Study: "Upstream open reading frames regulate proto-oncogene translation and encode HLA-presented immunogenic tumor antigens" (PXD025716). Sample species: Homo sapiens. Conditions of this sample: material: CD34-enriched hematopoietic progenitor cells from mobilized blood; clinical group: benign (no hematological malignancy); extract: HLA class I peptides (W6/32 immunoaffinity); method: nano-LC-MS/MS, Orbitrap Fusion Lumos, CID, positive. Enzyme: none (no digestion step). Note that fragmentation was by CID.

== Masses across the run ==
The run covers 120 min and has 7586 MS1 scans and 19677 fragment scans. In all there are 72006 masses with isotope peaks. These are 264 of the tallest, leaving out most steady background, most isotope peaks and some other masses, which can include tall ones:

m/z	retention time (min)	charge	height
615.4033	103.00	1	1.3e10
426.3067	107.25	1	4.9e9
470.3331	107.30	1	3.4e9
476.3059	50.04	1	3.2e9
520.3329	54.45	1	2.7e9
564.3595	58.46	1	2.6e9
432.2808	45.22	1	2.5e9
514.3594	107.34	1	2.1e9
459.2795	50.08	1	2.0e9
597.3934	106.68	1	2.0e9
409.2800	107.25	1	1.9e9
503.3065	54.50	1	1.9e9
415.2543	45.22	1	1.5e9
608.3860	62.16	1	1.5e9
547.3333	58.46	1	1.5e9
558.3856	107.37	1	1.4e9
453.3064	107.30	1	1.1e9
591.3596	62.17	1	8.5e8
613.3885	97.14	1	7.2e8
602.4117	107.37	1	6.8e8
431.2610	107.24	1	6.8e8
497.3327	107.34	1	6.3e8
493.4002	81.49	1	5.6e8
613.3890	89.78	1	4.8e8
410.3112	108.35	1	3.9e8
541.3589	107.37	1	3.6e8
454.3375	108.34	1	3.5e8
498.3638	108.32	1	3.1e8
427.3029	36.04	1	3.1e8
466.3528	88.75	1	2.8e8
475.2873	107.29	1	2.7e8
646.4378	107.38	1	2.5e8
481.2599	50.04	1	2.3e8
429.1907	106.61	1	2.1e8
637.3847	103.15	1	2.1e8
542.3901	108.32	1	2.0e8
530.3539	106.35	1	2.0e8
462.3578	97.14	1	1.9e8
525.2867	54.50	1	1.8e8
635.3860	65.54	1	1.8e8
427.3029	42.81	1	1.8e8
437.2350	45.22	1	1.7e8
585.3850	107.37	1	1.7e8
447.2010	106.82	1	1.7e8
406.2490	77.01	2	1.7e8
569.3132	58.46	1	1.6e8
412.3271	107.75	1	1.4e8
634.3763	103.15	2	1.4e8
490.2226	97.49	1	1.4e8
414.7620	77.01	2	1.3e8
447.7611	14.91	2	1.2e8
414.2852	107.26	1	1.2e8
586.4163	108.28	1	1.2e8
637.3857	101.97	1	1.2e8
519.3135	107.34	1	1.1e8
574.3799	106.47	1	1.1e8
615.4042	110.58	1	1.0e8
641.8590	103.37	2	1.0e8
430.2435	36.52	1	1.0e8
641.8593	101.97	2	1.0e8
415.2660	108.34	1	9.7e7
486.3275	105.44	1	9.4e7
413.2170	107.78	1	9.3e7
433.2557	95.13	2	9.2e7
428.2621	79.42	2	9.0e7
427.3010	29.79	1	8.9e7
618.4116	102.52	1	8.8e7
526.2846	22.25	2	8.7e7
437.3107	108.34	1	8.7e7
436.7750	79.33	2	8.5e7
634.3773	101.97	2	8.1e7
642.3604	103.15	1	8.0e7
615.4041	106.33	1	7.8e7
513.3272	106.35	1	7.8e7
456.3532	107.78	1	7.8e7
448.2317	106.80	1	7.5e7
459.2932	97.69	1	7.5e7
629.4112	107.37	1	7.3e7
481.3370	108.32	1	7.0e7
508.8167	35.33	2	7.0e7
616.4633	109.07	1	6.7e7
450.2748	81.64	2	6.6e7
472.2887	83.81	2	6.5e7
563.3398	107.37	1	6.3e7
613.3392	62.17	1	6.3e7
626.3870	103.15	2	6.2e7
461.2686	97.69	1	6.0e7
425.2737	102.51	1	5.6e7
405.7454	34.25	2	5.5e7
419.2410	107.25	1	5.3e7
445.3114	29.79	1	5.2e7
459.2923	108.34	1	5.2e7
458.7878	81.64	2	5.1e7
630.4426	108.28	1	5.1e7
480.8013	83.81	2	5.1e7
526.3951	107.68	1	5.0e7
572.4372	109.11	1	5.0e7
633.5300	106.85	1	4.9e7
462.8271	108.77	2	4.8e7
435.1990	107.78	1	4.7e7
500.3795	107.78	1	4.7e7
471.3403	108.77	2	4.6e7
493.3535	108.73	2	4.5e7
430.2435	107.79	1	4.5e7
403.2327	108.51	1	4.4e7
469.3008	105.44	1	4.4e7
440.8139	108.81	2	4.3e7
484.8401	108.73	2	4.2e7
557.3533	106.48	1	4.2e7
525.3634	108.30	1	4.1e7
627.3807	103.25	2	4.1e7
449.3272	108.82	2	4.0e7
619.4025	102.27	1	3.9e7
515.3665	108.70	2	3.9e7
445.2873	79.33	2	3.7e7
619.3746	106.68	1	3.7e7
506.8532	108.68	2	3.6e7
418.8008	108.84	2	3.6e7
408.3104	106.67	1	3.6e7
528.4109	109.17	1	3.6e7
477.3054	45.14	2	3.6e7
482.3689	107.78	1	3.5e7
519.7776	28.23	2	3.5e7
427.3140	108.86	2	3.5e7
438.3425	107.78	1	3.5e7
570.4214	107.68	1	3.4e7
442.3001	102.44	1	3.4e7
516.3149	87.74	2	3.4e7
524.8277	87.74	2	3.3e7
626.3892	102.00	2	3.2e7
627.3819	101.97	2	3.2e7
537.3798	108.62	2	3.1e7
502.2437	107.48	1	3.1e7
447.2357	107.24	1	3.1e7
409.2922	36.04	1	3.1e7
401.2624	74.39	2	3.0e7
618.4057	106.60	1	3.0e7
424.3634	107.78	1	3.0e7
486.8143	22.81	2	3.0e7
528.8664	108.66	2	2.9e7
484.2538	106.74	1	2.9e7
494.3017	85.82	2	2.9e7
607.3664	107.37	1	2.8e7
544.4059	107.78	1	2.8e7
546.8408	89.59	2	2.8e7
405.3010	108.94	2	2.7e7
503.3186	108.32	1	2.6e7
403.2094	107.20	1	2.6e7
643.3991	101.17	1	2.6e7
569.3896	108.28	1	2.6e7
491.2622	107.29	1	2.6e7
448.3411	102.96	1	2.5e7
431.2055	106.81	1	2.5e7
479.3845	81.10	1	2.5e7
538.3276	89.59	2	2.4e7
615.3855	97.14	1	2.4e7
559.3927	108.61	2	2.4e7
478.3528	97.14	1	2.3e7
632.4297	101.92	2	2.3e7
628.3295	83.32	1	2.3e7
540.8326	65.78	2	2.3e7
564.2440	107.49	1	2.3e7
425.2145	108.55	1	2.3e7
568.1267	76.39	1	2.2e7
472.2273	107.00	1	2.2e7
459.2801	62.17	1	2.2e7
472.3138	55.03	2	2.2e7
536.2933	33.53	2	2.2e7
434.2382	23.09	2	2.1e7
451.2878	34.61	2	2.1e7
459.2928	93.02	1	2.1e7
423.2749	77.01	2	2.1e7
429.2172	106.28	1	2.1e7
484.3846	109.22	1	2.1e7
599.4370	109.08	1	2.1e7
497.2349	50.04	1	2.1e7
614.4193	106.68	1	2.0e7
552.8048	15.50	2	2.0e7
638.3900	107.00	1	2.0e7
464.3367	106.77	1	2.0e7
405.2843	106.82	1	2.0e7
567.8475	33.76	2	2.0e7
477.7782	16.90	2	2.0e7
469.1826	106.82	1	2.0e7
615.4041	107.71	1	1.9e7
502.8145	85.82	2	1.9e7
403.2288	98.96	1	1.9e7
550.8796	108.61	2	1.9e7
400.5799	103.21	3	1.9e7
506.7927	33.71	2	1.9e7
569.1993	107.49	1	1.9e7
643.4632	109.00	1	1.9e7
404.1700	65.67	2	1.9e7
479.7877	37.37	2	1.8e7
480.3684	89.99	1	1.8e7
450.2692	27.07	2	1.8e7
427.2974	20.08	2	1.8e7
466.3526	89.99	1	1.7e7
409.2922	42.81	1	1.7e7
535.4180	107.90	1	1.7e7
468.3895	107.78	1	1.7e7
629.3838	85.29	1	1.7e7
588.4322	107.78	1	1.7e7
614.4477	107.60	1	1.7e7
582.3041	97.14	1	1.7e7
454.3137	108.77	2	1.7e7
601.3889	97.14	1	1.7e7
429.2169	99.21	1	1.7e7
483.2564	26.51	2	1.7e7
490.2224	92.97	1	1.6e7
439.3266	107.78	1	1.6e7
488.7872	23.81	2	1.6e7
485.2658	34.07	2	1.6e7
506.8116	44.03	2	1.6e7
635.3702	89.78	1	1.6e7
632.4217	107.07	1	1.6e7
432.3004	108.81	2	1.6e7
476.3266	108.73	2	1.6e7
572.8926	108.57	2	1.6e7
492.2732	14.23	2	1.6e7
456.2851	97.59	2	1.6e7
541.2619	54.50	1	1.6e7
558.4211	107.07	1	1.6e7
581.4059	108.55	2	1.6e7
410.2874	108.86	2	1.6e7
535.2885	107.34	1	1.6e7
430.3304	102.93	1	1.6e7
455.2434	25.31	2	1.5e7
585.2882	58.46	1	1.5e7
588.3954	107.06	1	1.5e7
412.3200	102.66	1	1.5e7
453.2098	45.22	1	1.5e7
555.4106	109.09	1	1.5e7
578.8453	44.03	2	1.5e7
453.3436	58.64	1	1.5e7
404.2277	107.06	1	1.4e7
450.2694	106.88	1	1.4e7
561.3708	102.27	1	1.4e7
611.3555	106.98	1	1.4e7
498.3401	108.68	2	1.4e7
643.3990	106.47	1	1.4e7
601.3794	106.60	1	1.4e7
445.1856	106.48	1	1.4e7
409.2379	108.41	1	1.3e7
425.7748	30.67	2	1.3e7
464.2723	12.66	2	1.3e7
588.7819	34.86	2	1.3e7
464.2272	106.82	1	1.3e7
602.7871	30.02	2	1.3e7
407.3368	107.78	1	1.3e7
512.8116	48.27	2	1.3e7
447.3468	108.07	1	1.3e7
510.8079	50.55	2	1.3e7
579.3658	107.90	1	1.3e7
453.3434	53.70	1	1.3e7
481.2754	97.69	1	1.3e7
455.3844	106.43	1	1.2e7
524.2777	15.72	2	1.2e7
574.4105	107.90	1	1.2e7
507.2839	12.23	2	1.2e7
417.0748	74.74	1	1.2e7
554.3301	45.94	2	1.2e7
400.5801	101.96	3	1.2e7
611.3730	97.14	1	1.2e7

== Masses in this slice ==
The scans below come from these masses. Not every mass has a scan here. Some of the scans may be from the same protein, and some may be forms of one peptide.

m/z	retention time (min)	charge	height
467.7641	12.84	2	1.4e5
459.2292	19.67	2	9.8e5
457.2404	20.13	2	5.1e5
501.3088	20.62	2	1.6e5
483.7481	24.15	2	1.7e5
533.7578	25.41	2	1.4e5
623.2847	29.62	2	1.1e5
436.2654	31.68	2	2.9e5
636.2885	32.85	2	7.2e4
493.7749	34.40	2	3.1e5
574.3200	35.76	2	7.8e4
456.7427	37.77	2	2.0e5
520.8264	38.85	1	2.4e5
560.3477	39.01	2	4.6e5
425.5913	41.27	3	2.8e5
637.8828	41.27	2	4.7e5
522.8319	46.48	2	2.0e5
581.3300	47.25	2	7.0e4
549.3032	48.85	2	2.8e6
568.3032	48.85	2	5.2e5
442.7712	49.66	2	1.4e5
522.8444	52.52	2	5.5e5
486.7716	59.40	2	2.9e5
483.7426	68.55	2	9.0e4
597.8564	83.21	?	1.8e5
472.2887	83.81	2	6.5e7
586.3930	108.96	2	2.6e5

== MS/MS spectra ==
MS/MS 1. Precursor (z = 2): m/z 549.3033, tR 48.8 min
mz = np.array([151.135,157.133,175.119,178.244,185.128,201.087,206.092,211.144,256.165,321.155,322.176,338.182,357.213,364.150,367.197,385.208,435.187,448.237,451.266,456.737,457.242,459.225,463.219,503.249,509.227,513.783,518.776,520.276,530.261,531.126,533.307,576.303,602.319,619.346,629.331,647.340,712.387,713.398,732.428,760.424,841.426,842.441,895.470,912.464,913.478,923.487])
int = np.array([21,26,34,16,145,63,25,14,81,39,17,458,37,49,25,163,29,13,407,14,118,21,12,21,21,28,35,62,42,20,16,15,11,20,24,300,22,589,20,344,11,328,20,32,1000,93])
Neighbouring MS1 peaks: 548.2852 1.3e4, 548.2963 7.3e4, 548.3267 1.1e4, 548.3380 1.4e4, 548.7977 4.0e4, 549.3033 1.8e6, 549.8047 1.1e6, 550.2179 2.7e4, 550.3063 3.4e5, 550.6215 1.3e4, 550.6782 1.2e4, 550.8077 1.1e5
ID: ALAEYVIYR
Conf.: secure, 99%
From: Poly [ADP-ribose] polymerase tankyrase-2 (TNKS2, Q9H2K2)
Ions assigned: 157.133: a2, 175.119: y1, 185.128: b2, 201.087: internal AE, 256.165: b3, 321.155: y2-NH3, 338.182: y2, 357.213: a4, 364.150: internal AEY, 367.197: b4-H2O, 385.208: b4, 448.237: y7-H2O^2, 451.266: y3, 457.242: y7^2, 463.219: internal AEYV, 513.783: y8^2, 530.261: b5-H2O, 533.307: y4-NH3, 619.346: a6, 629.331: b6-H2O, 647.340: b6, 713.398: y5, 732.428: a7, 760.424: b7, 842.441: y6, 895.470: y7-H2O, 913.478: y7, 923.487: b8

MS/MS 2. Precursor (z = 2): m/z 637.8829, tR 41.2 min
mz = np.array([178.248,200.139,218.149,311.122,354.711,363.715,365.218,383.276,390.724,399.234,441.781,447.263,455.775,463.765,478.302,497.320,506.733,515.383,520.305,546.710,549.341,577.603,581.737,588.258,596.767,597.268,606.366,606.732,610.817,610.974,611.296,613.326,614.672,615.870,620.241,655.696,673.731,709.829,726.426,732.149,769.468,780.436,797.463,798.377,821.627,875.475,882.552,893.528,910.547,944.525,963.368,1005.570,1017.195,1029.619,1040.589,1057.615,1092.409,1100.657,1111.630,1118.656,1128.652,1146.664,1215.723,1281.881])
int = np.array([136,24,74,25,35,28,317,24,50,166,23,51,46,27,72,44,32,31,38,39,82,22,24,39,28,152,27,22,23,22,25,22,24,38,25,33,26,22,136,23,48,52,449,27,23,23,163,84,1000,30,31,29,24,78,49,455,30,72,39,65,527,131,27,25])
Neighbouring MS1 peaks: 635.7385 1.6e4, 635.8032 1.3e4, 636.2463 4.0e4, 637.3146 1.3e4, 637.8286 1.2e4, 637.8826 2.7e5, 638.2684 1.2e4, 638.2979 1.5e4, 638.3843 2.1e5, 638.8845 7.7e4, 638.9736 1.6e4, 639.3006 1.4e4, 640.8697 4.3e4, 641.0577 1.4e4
ID: RLINTQAIFAK
Conf.: secure, 99%
From: Deoxyhypusine synthase (DHPS, P49366)
Ions assigned: 200.139: y2-H2O, 218.149: y2, 354.711: b6-H2O^2, 363.715: b6^2, 365.218: y3, 383.276: b3, 390.724: b7-NH3^2, 399.234: b7^2, 447.263: b8-NH3^2, 455.775: b8^2, 478.302: y4, 497.320: b4, 520.305: b9-H2O^2, 549.341: y5, 726.426: b6, 769.468: a7, 780.436: b7-NH3, 797.463: b7, 882.552: a8, 893.528: b8-NH3, 910.547: b8, 1005.570: y9, 1029.619: a9, 1040.589: b9-NH3, 1057.615: b9, 1100.657: a10, 1111.630: b10-NH3, 1118.656: y10, 1128.652: b10

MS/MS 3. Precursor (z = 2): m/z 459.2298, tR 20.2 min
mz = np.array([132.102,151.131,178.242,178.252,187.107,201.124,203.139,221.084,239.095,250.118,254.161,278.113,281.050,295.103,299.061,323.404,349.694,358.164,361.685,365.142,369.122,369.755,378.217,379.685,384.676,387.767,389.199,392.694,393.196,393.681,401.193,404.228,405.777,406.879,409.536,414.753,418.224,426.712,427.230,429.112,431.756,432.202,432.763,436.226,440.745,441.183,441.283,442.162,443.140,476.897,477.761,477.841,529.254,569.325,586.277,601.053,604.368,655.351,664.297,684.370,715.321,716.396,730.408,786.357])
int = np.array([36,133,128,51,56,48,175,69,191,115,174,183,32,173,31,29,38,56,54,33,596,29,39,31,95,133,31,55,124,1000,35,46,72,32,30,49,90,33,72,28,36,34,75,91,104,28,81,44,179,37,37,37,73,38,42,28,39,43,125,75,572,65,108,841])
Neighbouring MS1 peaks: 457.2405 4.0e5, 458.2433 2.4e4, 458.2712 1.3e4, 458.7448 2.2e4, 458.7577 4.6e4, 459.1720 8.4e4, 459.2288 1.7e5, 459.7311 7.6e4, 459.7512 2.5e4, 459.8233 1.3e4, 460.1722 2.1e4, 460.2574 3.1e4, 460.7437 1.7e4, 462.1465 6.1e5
ID: RPM(ox)GAGEAL
Conf.: probable, 90%
Not ruled out: RPSGGMEAL (outside chance, 5%)
From: Interleukin enhancer-binding factor 3 (ILF3, Q12906)
Ions assigned for the first candidate: 132.102: y1, 203.139: y2, 254.161: b2, 358.164: b7^2, 384.676: b8-H2O^2, 389.199: y4, 393.681: b8^2, 401.193: b3, 427.230: precursor-CH4SO^2, 529.254: b5, 586.277: b6, 664.297: y7, 715.321: b7, 786.357: b8

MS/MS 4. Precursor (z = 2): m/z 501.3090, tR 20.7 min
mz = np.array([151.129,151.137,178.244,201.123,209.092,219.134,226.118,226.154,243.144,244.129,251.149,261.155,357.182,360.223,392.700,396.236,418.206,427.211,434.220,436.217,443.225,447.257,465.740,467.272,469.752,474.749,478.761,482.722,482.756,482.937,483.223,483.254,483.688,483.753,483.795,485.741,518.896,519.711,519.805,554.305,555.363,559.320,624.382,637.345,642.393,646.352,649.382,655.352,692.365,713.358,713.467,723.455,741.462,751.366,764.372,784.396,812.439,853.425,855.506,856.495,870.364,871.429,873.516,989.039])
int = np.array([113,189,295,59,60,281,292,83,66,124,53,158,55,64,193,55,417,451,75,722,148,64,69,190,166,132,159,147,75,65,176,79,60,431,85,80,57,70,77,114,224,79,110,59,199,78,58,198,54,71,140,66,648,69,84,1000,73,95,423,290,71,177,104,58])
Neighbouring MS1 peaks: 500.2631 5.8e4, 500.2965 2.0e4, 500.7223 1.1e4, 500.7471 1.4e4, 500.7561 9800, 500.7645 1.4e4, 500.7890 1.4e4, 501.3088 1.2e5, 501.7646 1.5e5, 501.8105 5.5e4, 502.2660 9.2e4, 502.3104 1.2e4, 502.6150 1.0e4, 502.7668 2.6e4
ID: RLATISVNK
Conf.: secure, 99%
From: Prenylcysteine oxidase 1-like (PCYOX1L, Q8NBM8)
Ions assigned: 243.144: y2-H2O, 244.129: y2-NH3, 261.155: y2, 360.223: y3, 447.257: y4, 555.363: b5, 624.382: b6-H2O, 642.393: b6, 713.467: a7, 723.455: b7-H2O, 741.462: b7, 855.506: b8
Probably co-isolated: APRAASTESL [z=2] - 219.134: y2, 396.236: b4, 467.272: b5, 554.305: b6, 655.352: b7, 784.396: b8, 871.429: b9

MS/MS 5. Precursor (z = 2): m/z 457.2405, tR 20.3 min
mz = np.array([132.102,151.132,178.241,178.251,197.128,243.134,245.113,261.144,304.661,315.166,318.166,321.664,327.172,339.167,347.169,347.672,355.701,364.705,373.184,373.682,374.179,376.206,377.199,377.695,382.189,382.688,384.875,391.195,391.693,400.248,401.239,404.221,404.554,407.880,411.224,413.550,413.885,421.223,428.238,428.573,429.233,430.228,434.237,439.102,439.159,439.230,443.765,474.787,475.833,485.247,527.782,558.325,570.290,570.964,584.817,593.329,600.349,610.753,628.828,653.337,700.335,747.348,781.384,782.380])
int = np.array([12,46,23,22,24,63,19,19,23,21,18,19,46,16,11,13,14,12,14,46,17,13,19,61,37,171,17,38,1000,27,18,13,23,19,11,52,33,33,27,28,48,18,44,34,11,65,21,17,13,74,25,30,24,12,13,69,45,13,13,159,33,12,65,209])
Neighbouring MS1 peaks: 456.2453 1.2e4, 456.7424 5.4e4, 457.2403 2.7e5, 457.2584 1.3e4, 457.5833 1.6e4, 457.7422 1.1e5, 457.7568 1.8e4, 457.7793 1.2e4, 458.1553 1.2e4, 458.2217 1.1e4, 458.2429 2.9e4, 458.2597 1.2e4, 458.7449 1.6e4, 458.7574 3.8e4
ID: GPRSSPAEL
Conf.: probable, 90%
From: GRB2-associated-binding protein 2 (GAB2, Q9UQC2)
Ions assigned: 132.102: y1, 243.134: y2-H2O, 261.144: y2, 318.166: b7-H2O^2, 327.172: b7^2, 382.688: b8-H2O^2, 391.693: b8^2, 411.224: y4-H2O, 429.233: y4, 485.247: b5, 653.337: b7, 782.380: b8

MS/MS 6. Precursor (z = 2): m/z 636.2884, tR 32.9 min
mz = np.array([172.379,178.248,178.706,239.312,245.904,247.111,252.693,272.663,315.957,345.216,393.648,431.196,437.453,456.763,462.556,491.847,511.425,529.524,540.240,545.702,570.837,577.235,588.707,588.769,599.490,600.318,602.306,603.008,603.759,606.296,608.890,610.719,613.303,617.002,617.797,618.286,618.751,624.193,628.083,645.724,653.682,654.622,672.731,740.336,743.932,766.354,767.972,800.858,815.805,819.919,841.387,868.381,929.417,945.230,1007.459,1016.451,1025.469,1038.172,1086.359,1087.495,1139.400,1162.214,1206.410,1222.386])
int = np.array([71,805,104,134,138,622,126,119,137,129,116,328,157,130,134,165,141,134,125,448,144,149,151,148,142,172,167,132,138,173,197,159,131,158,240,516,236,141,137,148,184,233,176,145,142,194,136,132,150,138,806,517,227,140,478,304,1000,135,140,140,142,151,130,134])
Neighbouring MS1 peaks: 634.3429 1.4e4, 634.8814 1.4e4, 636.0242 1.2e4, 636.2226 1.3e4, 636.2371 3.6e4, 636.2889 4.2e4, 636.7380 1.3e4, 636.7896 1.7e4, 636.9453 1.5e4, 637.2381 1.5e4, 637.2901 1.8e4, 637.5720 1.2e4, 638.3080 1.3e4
ID: SPASYHPTPSPM
Conf.: secure, 99%
From: Transcription elongation factor SPT5 (SUPT5H, O00267)
Ions assigned: 247.111: y2, 431.196: y4, 740.336: b7, 766.354: y7, 841.387: b8, 929.417: y8, 1007.459: b10-H2O, 1016.451: y9, 1025.469: b10, 1087.495: y10

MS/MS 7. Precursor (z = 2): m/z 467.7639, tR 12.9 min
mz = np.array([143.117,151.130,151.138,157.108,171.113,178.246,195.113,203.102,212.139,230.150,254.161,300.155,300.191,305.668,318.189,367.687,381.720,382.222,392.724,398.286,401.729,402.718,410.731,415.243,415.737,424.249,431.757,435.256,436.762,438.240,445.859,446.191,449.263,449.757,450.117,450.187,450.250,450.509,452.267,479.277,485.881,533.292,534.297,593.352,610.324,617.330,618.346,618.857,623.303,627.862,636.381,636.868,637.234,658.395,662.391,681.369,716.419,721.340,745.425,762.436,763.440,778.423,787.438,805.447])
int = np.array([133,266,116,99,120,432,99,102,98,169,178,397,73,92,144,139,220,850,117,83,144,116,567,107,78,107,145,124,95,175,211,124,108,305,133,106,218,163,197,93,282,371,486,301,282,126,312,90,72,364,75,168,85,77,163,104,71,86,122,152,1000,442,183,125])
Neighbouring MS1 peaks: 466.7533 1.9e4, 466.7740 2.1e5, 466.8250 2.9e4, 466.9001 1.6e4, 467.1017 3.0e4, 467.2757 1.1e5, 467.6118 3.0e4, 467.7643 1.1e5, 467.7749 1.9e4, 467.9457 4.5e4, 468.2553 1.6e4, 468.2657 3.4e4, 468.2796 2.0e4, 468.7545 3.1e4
ID: RPAPGRPPS
Conf.: secure, 98%
From: Alpha-1,3-mannosyl-glycoprotein 2-beta-N-acetylglucosaminyltransferase (MGAT1, P26572)
Ions assigned: 203.102: y2, 254.161: b2, 300.155: y3, 305.668: y6^2, 318.189: b6^2, 415.243: b8^2, 438.240: y4-H2O, 479.277: b5, 610.324: y6, 618.346: b6-NH3, 681.369: y7, 778.423: y8

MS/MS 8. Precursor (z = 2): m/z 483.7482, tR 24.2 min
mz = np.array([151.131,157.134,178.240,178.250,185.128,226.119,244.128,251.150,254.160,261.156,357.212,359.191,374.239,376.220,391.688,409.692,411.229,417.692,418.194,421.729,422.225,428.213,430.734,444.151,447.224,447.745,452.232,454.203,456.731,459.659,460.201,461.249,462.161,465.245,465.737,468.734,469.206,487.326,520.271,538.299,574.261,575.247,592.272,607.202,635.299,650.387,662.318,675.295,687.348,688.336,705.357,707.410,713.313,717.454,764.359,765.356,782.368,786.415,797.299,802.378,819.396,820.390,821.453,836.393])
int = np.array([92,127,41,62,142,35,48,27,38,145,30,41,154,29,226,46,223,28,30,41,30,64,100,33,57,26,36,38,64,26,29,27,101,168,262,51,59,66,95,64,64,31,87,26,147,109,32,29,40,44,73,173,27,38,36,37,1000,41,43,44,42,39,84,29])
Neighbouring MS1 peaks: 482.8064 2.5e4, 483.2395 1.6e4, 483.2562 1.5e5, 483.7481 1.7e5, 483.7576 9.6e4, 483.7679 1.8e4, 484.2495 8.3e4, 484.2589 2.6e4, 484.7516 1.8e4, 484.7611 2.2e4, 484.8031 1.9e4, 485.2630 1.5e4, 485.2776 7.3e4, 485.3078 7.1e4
ID: AIFDGSTQK
Conf.: secure, 99%
From: Ewing's tumor-associated antigen 1 (ETAA1, Q9NY74)
Ions assigned: 157.134: a2, 185.128: b2, 359.191: y3-NH3, 376.220: y3, 391.688: y7^2, 447.224: b4, 520.271: y5, 635.299: y6, 764.359: y7-H2O, 782.368: y7, 802.378: b8-H2O, 820.390: b8
Probably co-isolated: GSNGYILNK [z=2] - 261.156: y2, 374.239: y3, 487.326: y4, 592.272: b6, 650.387: y5, 705.357: b7, 707.410: y6, 819.396: b8, 821.453: y7

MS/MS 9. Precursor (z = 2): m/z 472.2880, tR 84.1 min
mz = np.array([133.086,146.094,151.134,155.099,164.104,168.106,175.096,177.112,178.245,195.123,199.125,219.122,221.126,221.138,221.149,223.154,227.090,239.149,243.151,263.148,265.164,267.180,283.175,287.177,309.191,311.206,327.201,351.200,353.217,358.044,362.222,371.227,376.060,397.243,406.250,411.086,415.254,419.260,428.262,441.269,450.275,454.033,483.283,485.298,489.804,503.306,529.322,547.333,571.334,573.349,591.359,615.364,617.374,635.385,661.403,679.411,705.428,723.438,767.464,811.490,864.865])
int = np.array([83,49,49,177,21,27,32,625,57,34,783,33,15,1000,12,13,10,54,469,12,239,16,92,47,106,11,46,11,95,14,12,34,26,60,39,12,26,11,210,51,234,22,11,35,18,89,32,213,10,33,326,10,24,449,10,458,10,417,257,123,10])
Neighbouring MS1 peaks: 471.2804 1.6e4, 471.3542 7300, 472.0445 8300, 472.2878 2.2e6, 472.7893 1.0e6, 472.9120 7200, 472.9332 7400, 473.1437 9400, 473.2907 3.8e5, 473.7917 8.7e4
ID: no peptide assigned

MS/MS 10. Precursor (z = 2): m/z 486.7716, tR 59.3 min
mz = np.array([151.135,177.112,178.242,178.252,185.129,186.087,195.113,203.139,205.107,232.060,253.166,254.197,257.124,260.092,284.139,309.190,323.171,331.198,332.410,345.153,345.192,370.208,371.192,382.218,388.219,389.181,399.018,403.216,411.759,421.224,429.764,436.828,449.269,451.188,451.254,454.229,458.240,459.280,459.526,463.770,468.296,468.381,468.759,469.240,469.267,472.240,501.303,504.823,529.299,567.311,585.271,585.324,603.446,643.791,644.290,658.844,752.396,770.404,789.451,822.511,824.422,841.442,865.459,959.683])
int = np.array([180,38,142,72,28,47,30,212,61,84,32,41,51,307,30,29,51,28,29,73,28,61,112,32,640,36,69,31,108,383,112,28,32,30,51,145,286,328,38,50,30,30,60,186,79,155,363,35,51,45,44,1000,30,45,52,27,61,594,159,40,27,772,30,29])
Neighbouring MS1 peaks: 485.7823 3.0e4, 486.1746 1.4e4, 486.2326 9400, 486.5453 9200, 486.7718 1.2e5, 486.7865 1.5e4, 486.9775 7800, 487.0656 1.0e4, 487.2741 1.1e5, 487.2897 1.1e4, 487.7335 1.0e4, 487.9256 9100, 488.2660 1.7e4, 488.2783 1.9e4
ID: SPSSLIGQAL
Conf.: secure, 99%
From: Tetratricopeptide repeat protein 28 (TTC28, Q96AY4)
Ions assigned: 185.129: y2-H2O, 186.087: internal GQ, 203.139: y2, 257.124: internal GQA, 331.198: y3, 370.208: y4-H2O, 371.192: y4-NH3, 388.219: y4, 454.229: b5-H2O, 472.240: b5, 501.303: y5, 567.311: b6-H2O, 585.324: b6, 752.396: b8-H2O, 770.404: b8, 824.422: b9-NH3, 841.442: b9

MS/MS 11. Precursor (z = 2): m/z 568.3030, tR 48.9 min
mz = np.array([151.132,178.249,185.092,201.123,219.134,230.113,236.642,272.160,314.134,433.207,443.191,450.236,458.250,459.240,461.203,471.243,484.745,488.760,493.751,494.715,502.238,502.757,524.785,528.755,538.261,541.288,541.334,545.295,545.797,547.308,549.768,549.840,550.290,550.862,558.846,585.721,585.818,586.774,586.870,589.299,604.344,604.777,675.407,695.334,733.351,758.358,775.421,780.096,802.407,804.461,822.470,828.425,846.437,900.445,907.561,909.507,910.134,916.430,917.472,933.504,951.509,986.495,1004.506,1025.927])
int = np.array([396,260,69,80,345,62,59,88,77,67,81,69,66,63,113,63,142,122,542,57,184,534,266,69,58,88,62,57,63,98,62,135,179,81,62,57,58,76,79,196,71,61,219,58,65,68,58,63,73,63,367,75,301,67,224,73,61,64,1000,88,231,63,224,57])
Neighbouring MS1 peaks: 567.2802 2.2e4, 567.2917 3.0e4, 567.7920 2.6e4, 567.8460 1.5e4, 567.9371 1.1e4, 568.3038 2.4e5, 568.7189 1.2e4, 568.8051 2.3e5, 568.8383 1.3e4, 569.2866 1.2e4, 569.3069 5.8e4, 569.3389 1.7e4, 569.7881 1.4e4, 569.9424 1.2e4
ID: SPEFKGSLASL
Conf.: secure, 99%
From: Ras and Rab interactor 3 (RIN3, Q8TB24)
Ions assigned: 185.092: b2, 201.123: y2-H2O, 219.134: y2, 272.160: y3-H2O, 314.134: b3, 433.207: a4, 443.191: b4-H2O, 450.236: b9-H2O^2, 459.240: b9^2, 461.203: b4, 493.751: b10-H2O^2, 502.757: b10^2, 524.785: y10^2, 547.308: y6, 589.299: b5, 675.407: y7, 733.351: b7, 804.461: y8-H2O, 822.470: y8, 828.425: b8-H2O, 846.437: b8, 900.445: b9-NH3, 917.472: b9, 933.504: y9-H2O, 951.509: y9, 986.495: b10-H2O, 1004.506: b10

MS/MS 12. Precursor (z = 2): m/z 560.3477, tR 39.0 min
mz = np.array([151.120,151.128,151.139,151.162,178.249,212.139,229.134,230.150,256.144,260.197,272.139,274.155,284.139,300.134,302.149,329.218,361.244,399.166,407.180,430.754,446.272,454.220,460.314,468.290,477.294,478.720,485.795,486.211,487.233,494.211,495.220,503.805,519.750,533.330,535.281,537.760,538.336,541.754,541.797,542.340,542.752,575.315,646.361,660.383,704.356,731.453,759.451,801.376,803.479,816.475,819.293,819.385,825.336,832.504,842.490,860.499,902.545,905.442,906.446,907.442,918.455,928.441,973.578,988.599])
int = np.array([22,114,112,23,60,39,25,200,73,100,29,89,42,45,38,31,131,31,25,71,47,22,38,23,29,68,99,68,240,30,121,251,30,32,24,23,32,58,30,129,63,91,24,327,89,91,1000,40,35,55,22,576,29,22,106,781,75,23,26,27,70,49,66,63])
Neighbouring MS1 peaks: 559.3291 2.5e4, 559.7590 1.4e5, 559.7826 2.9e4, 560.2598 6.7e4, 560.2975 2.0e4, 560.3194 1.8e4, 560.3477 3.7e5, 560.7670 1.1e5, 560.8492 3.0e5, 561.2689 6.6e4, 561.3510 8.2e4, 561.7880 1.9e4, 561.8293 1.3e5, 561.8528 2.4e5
ID: RVFTGVVTKL
Conf.: probable, 90%
From: Cell division cycle and apoptosis regulator protein 1 (CCAR1, Q8IX12)
Ions assigned: 212.139: internal TK-H2O, 230.150: internal TK, 260.197: y2, 329.218: internal VTK, 361.244: y3, 430.754: b8^2, 460.314: y4, 485.795: b9-H2O^2, 660.383: b6, 731.453: a7, 759.451: b7, 832.504: a8, 842.490: b8-H2O, 860.499: b8, 988.599: b9

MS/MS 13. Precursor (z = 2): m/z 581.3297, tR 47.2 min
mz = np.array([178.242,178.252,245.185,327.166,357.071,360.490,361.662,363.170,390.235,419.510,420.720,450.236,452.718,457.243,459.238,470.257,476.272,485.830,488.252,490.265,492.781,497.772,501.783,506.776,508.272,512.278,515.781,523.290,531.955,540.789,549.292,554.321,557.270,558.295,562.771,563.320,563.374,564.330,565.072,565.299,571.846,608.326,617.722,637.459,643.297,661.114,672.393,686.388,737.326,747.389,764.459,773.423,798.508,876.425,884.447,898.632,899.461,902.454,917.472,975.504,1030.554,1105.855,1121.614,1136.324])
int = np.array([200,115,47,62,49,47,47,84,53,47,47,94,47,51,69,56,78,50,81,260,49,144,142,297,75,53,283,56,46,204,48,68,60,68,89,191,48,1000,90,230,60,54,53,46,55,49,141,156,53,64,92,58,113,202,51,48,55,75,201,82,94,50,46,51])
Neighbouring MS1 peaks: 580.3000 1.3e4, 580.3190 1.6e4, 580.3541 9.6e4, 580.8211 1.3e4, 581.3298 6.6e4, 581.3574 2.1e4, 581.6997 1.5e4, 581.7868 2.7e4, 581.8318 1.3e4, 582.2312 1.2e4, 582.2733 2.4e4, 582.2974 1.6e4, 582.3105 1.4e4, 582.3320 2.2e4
ID: KPYTPVSGSLL
Conf.: secure, 99%
From: Cytochrome b5 reductase 4 (CYB5R4, Q7L1T6)
Ions assigned: 245.185: y2, 450.236: b9-H2O^2, 459.238: b9^2, 476.272: y5, 490.265: b4, 506.776: b10-H2O^2, 515.781: b10^2, 558.295: internal PYTPV, 672.393: y7, 686.388: b6, 773.423: b7, 899.461: b9-H2O, 917.472: b9, 1030.554: b10

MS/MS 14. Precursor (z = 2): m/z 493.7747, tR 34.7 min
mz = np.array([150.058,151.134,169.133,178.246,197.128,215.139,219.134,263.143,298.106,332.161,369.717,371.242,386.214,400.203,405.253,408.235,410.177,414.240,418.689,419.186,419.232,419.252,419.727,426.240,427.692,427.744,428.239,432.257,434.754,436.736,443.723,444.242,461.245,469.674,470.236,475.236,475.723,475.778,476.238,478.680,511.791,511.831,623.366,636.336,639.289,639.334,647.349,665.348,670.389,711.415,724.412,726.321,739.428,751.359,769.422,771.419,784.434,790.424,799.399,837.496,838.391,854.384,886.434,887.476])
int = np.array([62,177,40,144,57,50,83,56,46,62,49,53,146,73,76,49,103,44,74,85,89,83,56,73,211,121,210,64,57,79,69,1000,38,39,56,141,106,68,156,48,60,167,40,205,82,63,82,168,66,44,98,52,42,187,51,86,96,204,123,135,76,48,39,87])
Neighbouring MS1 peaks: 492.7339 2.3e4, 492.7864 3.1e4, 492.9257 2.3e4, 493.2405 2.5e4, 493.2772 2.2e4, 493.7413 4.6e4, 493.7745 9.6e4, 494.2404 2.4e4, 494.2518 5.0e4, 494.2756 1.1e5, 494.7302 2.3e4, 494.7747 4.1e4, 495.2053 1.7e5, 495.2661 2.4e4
ID: VPGNRVTIM
Conf.: secure, 98%
From: DNA replication licensing factor MCM5 (MCM5, P33992)
Ions assigned: 150.058: y1, 169.133: a2, 197.128: b2, 263.143: y2, 419.252: b8^2, 444.242: y8^2, 623.366: b6, 724.412: b7, 790.424: y7, 837.496: b8, 887.476: y8

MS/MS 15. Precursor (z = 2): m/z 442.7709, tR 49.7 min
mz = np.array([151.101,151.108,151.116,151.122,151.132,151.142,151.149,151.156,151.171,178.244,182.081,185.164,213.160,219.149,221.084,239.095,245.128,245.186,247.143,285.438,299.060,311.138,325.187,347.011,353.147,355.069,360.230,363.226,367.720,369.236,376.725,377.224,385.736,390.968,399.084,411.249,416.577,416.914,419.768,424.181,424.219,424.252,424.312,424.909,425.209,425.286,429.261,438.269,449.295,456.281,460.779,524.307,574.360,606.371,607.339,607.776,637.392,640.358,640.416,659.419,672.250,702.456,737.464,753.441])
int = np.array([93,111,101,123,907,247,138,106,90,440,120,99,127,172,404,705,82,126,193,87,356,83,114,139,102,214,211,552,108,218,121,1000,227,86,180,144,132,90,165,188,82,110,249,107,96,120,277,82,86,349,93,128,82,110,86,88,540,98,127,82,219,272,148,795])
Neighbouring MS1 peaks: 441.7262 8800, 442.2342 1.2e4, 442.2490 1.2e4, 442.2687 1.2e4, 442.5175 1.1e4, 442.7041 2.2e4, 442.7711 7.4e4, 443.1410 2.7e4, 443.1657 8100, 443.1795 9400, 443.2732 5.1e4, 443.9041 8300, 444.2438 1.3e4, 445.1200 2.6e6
ID: FPARAPLL
Conf.: uncertain, 55%
Not ruled out: other (uncertain, 45%)
From: Transmembrane protein 87B (TMEM87B, Q96K49), if the peptide is right
Ions assigned: 245.128: b2, 245.186: y2, 369.236: y7^2, 377.224: b7^2, 640.358: b6, 640.416: y6, 737.464: y7, 753.441: b7

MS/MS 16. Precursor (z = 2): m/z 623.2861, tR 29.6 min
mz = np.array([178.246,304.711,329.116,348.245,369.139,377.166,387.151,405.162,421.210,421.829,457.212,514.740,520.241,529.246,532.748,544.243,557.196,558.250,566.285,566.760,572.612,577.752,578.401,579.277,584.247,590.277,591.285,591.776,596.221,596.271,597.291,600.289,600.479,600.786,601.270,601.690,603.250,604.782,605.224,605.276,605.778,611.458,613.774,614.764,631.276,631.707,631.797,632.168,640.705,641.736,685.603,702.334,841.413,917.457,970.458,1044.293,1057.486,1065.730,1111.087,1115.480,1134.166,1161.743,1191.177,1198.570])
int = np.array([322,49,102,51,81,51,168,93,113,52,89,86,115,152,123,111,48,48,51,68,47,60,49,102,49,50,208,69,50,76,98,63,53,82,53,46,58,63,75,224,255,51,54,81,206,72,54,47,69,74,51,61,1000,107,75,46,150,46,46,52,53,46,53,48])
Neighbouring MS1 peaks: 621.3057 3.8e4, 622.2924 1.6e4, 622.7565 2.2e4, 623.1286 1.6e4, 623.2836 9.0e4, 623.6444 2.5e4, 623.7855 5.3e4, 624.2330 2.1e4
ID: STSEPLSSKM(ox)Y
Conf.: secure, 99%
From: Leukosialin (SPN, P16150)
Ions assigned: 329.116: y2, 377.166: a4, 387.151: b4-H2O, 405.162: b4, 421.210: y7^2, 457.212: y3, 520.241: y9-H2O^2, 529.246: y9^2, 532.748: b10^2, 544.243: y4, 591.285: precursor-CH4SO^2, 597.291: b6-H2O, 631.276: y5, 702.334: b7, 841.413: y7, 917.457: b9, 970.458: y8, 1057.486: y9

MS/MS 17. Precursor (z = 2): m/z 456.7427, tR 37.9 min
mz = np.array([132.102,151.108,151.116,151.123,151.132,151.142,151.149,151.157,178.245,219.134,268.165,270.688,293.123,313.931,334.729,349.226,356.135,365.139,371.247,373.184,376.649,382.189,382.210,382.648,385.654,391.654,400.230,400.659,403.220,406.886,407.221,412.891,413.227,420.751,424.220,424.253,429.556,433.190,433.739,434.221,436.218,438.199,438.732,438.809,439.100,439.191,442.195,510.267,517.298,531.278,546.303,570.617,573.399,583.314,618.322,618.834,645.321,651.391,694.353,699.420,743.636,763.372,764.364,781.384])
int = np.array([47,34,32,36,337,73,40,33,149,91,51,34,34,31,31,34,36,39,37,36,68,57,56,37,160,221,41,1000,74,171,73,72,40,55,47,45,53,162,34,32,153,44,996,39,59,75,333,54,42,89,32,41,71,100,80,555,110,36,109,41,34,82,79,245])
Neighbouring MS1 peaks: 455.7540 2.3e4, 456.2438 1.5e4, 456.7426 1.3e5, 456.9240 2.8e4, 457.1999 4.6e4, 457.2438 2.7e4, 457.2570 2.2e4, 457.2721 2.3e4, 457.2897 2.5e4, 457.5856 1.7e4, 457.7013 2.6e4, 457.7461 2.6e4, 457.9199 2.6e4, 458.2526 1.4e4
ID: APVNAGPSSL
Conf.: secure, 99%
From: Tonsoku-like protein (TONSL, Q96HA7)
Ions assigned: 132.102: y1, 219.134: y2, 268.165: b3, 382.210: b4, 403.220: y4, 436.218: b5-NH3, 510.267: b6, 531.278: y6, 645.321: y7, 694.353: b8, 763.372: b9-H2O, 764.364: b9-NH3, 781.384: b9

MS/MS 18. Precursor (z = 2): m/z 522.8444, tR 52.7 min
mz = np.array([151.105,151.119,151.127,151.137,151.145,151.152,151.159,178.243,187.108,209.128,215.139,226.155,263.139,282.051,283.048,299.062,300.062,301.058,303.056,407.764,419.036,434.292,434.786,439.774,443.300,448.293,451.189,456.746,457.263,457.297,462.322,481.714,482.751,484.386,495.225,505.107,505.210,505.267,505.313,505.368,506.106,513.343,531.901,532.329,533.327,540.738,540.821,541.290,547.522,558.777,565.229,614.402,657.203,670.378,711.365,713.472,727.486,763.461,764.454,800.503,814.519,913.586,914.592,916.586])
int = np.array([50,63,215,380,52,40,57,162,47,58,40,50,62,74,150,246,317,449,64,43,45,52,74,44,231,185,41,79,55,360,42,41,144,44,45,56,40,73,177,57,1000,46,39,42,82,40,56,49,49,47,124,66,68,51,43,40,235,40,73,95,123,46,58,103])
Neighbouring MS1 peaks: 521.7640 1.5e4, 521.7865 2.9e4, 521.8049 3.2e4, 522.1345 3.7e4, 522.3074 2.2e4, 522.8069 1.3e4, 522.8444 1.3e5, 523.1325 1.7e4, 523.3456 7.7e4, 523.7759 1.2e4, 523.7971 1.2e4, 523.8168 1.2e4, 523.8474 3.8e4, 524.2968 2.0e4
ID: KPKFILSVL
Conf.: secure, 99%
From: Dolichyl pyrophosphate Glc1Man9GlcNAc2 alpha-1,3-glucosyltransferase (ALG8, Q9BVK2)
Ions assigned: 209.128: b2-NH3, 226.155: b2, 407.764: b7^2, 448.293: b8-H2O^2, 457.297: b8^2, 614.402: b5, 727.486: b6, 814.519: b7, 913.586: b8, 916.586: y8

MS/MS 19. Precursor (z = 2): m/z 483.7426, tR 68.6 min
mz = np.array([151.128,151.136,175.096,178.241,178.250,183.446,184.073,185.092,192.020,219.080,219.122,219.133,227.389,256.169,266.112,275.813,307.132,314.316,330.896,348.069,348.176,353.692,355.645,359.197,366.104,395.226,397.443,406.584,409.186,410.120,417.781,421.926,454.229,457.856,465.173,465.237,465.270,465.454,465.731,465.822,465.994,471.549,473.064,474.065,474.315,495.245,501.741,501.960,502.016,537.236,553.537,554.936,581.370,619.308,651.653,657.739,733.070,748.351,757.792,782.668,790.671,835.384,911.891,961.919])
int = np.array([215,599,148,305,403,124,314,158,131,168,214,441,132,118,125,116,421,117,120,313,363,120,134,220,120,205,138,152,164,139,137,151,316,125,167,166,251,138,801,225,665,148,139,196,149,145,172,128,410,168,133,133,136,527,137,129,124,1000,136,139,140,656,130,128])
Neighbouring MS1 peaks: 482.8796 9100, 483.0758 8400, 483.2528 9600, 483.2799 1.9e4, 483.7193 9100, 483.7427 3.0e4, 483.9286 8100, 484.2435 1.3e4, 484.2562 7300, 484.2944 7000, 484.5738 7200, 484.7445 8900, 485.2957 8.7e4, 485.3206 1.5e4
ID: SPSSLFESL
Conf.: secure, 99%
From: Ribosomal oxygenase 2 (RIOX2, Q8IUF8)
Ions assigned: 185.092: b2, 219.133: y2, 348.176: y3, 454.229: b5-H2O, 495.245: y4, 619.308: b6, 748.351: b7, 835.384: b8

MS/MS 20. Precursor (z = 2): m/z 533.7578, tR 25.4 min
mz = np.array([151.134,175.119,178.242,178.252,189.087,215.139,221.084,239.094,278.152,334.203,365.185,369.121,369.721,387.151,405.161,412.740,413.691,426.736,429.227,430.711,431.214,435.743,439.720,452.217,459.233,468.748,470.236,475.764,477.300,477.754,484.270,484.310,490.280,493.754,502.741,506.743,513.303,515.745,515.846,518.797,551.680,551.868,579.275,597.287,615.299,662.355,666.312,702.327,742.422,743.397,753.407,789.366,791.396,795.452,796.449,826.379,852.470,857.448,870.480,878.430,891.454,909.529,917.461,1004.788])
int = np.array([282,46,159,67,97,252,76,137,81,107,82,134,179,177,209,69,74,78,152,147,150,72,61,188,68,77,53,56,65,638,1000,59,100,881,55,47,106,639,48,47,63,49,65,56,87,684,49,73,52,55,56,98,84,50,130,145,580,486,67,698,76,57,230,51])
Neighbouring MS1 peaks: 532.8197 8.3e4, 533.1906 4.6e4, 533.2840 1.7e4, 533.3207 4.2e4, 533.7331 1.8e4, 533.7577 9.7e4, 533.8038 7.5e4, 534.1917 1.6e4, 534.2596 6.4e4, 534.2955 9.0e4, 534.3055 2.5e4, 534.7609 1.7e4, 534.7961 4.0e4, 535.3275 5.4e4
Against scan 16, this peptide measures about 179.06 Da lighter. Recurring here: that scan's b4, b7 and b9. Shifted by that mass: that scan's y3 to 278.152 (y2 here), y4 to 365.185 (y3 here), y5 to 452.217 (y4 here), y7 to 662.355 (y6 here), y8 to 791.396 (y7 here).
ID: STSEPLSSKM
Conf.: secure, 99%
From: Leukosialin (SPN, P16150)
Ions assigned: 189.087: b2, 278.152: y2, 365.185: y3, 387.151: b4-H2O, 405.161: b4, 430.711: y8-H2O^2, 431.214: y8-H2O^2+i, 439.720: y8^2, 452.217: y4, 459.233: b9^2, 513.303: internal PLSSK, 597.287: b6-H2O, 615.299: b6, 662.355: y6, 702.327: b7, 789.366: b8, 791.396: y7, 878.430: y8, 917.461: b9

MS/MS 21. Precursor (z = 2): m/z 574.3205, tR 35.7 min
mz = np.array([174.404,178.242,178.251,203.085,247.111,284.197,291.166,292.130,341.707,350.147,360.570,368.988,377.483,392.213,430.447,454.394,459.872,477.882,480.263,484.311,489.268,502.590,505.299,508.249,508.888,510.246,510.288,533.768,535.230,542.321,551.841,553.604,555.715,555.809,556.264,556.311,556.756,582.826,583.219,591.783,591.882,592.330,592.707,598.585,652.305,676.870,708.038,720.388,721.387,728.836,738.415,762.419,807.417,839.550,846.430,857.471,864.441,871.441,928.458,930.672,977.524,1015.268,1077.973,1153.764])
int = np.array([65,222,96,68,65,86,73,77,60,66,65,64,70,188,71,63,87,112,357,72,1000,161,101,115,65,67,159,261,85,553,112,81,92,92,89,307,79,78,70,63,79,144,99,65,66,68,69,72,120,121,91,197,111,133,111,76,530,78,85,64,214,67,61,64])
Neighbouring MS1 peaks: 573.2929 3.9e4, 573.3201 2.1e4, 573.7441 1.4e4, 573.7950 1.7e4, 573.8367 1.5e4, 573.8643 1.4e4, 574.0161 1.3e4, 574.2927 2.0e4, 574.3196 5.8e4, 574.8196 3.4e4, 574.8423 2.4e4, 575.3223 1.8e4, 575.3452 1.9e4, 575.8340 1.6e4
ID: GILGSQSITSGK
Conf.: secure, 99%
From: Tripartite motif-containing protein 5 (TRIM5, Q9C035)
Ions assigned: 284.197: b3, 291.166: y3, 392.213: y4, 480.263: y10-H2O^2, 489.268: y10^2, 505.299: y5, 556.311: b6, 592.330: y6, 720.388: y7, 738.415: b8-H2O, 807.417: y8, 846.430: y9-H2O, 857.471: b9, 864.441: y9, 977.524: y10

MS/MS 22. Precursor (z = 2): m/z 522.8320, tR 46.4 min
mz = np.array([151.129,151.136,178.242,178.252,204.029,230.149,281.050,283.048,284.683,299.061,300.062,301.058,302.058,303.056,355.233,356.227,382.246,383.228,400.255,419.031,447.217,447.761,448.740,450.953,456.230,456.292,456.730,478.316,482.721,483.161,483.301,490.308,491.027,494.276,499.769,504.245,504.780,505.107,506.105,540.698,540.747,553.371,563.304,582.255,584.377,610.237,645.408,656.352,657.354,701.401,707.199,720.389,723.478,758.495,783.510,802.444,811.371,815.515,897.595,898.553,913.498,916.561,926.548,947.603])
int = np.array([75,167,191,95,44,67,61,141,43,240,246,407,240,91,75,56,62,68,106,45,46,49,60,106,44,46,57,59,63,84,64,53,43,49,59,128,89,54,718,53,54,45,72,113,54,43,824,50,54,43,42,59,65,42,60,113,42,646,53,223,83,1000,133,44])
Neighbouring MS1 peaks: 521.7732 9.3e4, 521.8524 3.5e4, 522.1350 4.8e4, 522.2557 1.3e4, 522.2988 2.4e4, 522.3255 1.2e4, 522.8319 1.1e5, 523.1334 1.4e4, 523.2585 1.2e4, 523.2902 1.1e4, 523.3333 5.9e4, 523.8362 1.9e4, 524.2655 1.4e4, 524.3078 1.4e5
ID: KTGLPLIFR
Conf.: secure, 99%
From: Intermembrane lipid transfer protein VPS13D (VPS13D, Q5THJ4)
Ions assigned: 230.149: b2, 382.246: b4-H2O, 383.228: b4-NH3, 400.255: b4, 645.408: y5, 723.478: b7, 758.495: y6, 815.515: y7, 898.553: y8-H2O, 916.561: y8

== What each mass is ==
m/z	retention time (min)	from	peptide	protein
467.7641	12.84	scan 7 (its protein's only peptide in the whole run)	RPAPGRPPS	MGAT1 (rests on one peptide)
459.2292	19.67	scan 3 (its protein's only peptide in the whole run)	RPM(ox)GAGEAL	ILF3 (rests on one peptide)
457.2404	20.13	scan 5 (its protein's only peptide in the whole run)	GPRSSPAEL	GAB2 (rests on one peptide)
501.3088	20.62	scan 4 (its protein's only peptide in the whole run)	RLATISVNK	PCYOX1L (rests on one peptide)
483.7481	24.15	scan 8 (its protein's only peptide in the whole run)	AIFDGSTQK	ETAA1 (rests on one peptide)
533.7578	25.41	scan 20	STSEPLSSKM	SPN
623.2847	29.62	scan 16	STSEPLSSKM(ox)Y	SPN
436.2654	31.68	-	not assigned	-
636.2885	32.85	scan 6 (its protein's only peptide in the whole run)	SPASYHPTPSPM	SUPT5H (rests on one peptide)
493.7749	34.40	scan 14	VPGNRVTIM	MCM5
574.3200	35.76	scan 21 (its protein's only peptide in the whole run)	GILGSQSITSGK	TRIM5 (rests on one peptide)
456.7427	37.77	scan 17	APVNAGPSSL	TONSL
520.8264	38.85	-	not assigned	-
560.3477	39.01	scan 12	RVFTGVVTKL	CCAR1
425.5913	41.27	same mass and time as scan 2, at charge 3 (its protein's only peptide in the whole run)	RLINTQAIFAK	DHPS (rests on one peptide)
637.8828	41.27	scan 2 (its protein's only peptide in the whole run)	RLINTQAIFAK	DHPS (rests on one peptide)
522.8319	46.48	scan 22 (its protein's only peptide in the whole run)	KTGLPLIFR	VPS13D (rests on one peptide)
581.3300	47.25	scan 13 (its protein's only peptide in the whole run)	KPYTPVSGSLL	CYB5R4 (rests on one peptide)
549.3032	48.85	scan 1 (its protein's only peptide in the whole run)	ALAEYVIYR	TNKS2 (rests on one peptide)
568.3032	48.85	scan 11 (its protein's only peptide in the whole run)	SPEFKGSLASL	RIN3 (rests on one peptide)
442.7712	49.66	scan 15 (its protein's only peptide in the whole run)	FPARAPLL (uncertain)	TMEM87B, if the peptide is right (rests on one peptide)
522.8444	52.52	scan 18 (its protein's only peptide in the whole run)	KPKFILSVL	ALG8 (rests on one peptide)
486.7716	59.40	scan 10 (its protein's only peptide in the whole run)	SPSSLIGQAL	TTC28 (rests on one peptide)
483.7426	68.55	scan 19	SPSSLFESL	RIOX2
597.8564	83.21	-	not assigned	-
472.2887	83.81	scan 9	probably a PEG-type polymer or detergent, in a series with steps of C2H4O	-
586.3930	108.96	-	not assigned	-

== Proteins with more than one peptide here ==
- Scans 16 and 20: 2 peptides of Leukosialin (SPN, P16150). These scans cover residues 35-45 of its 400 residues.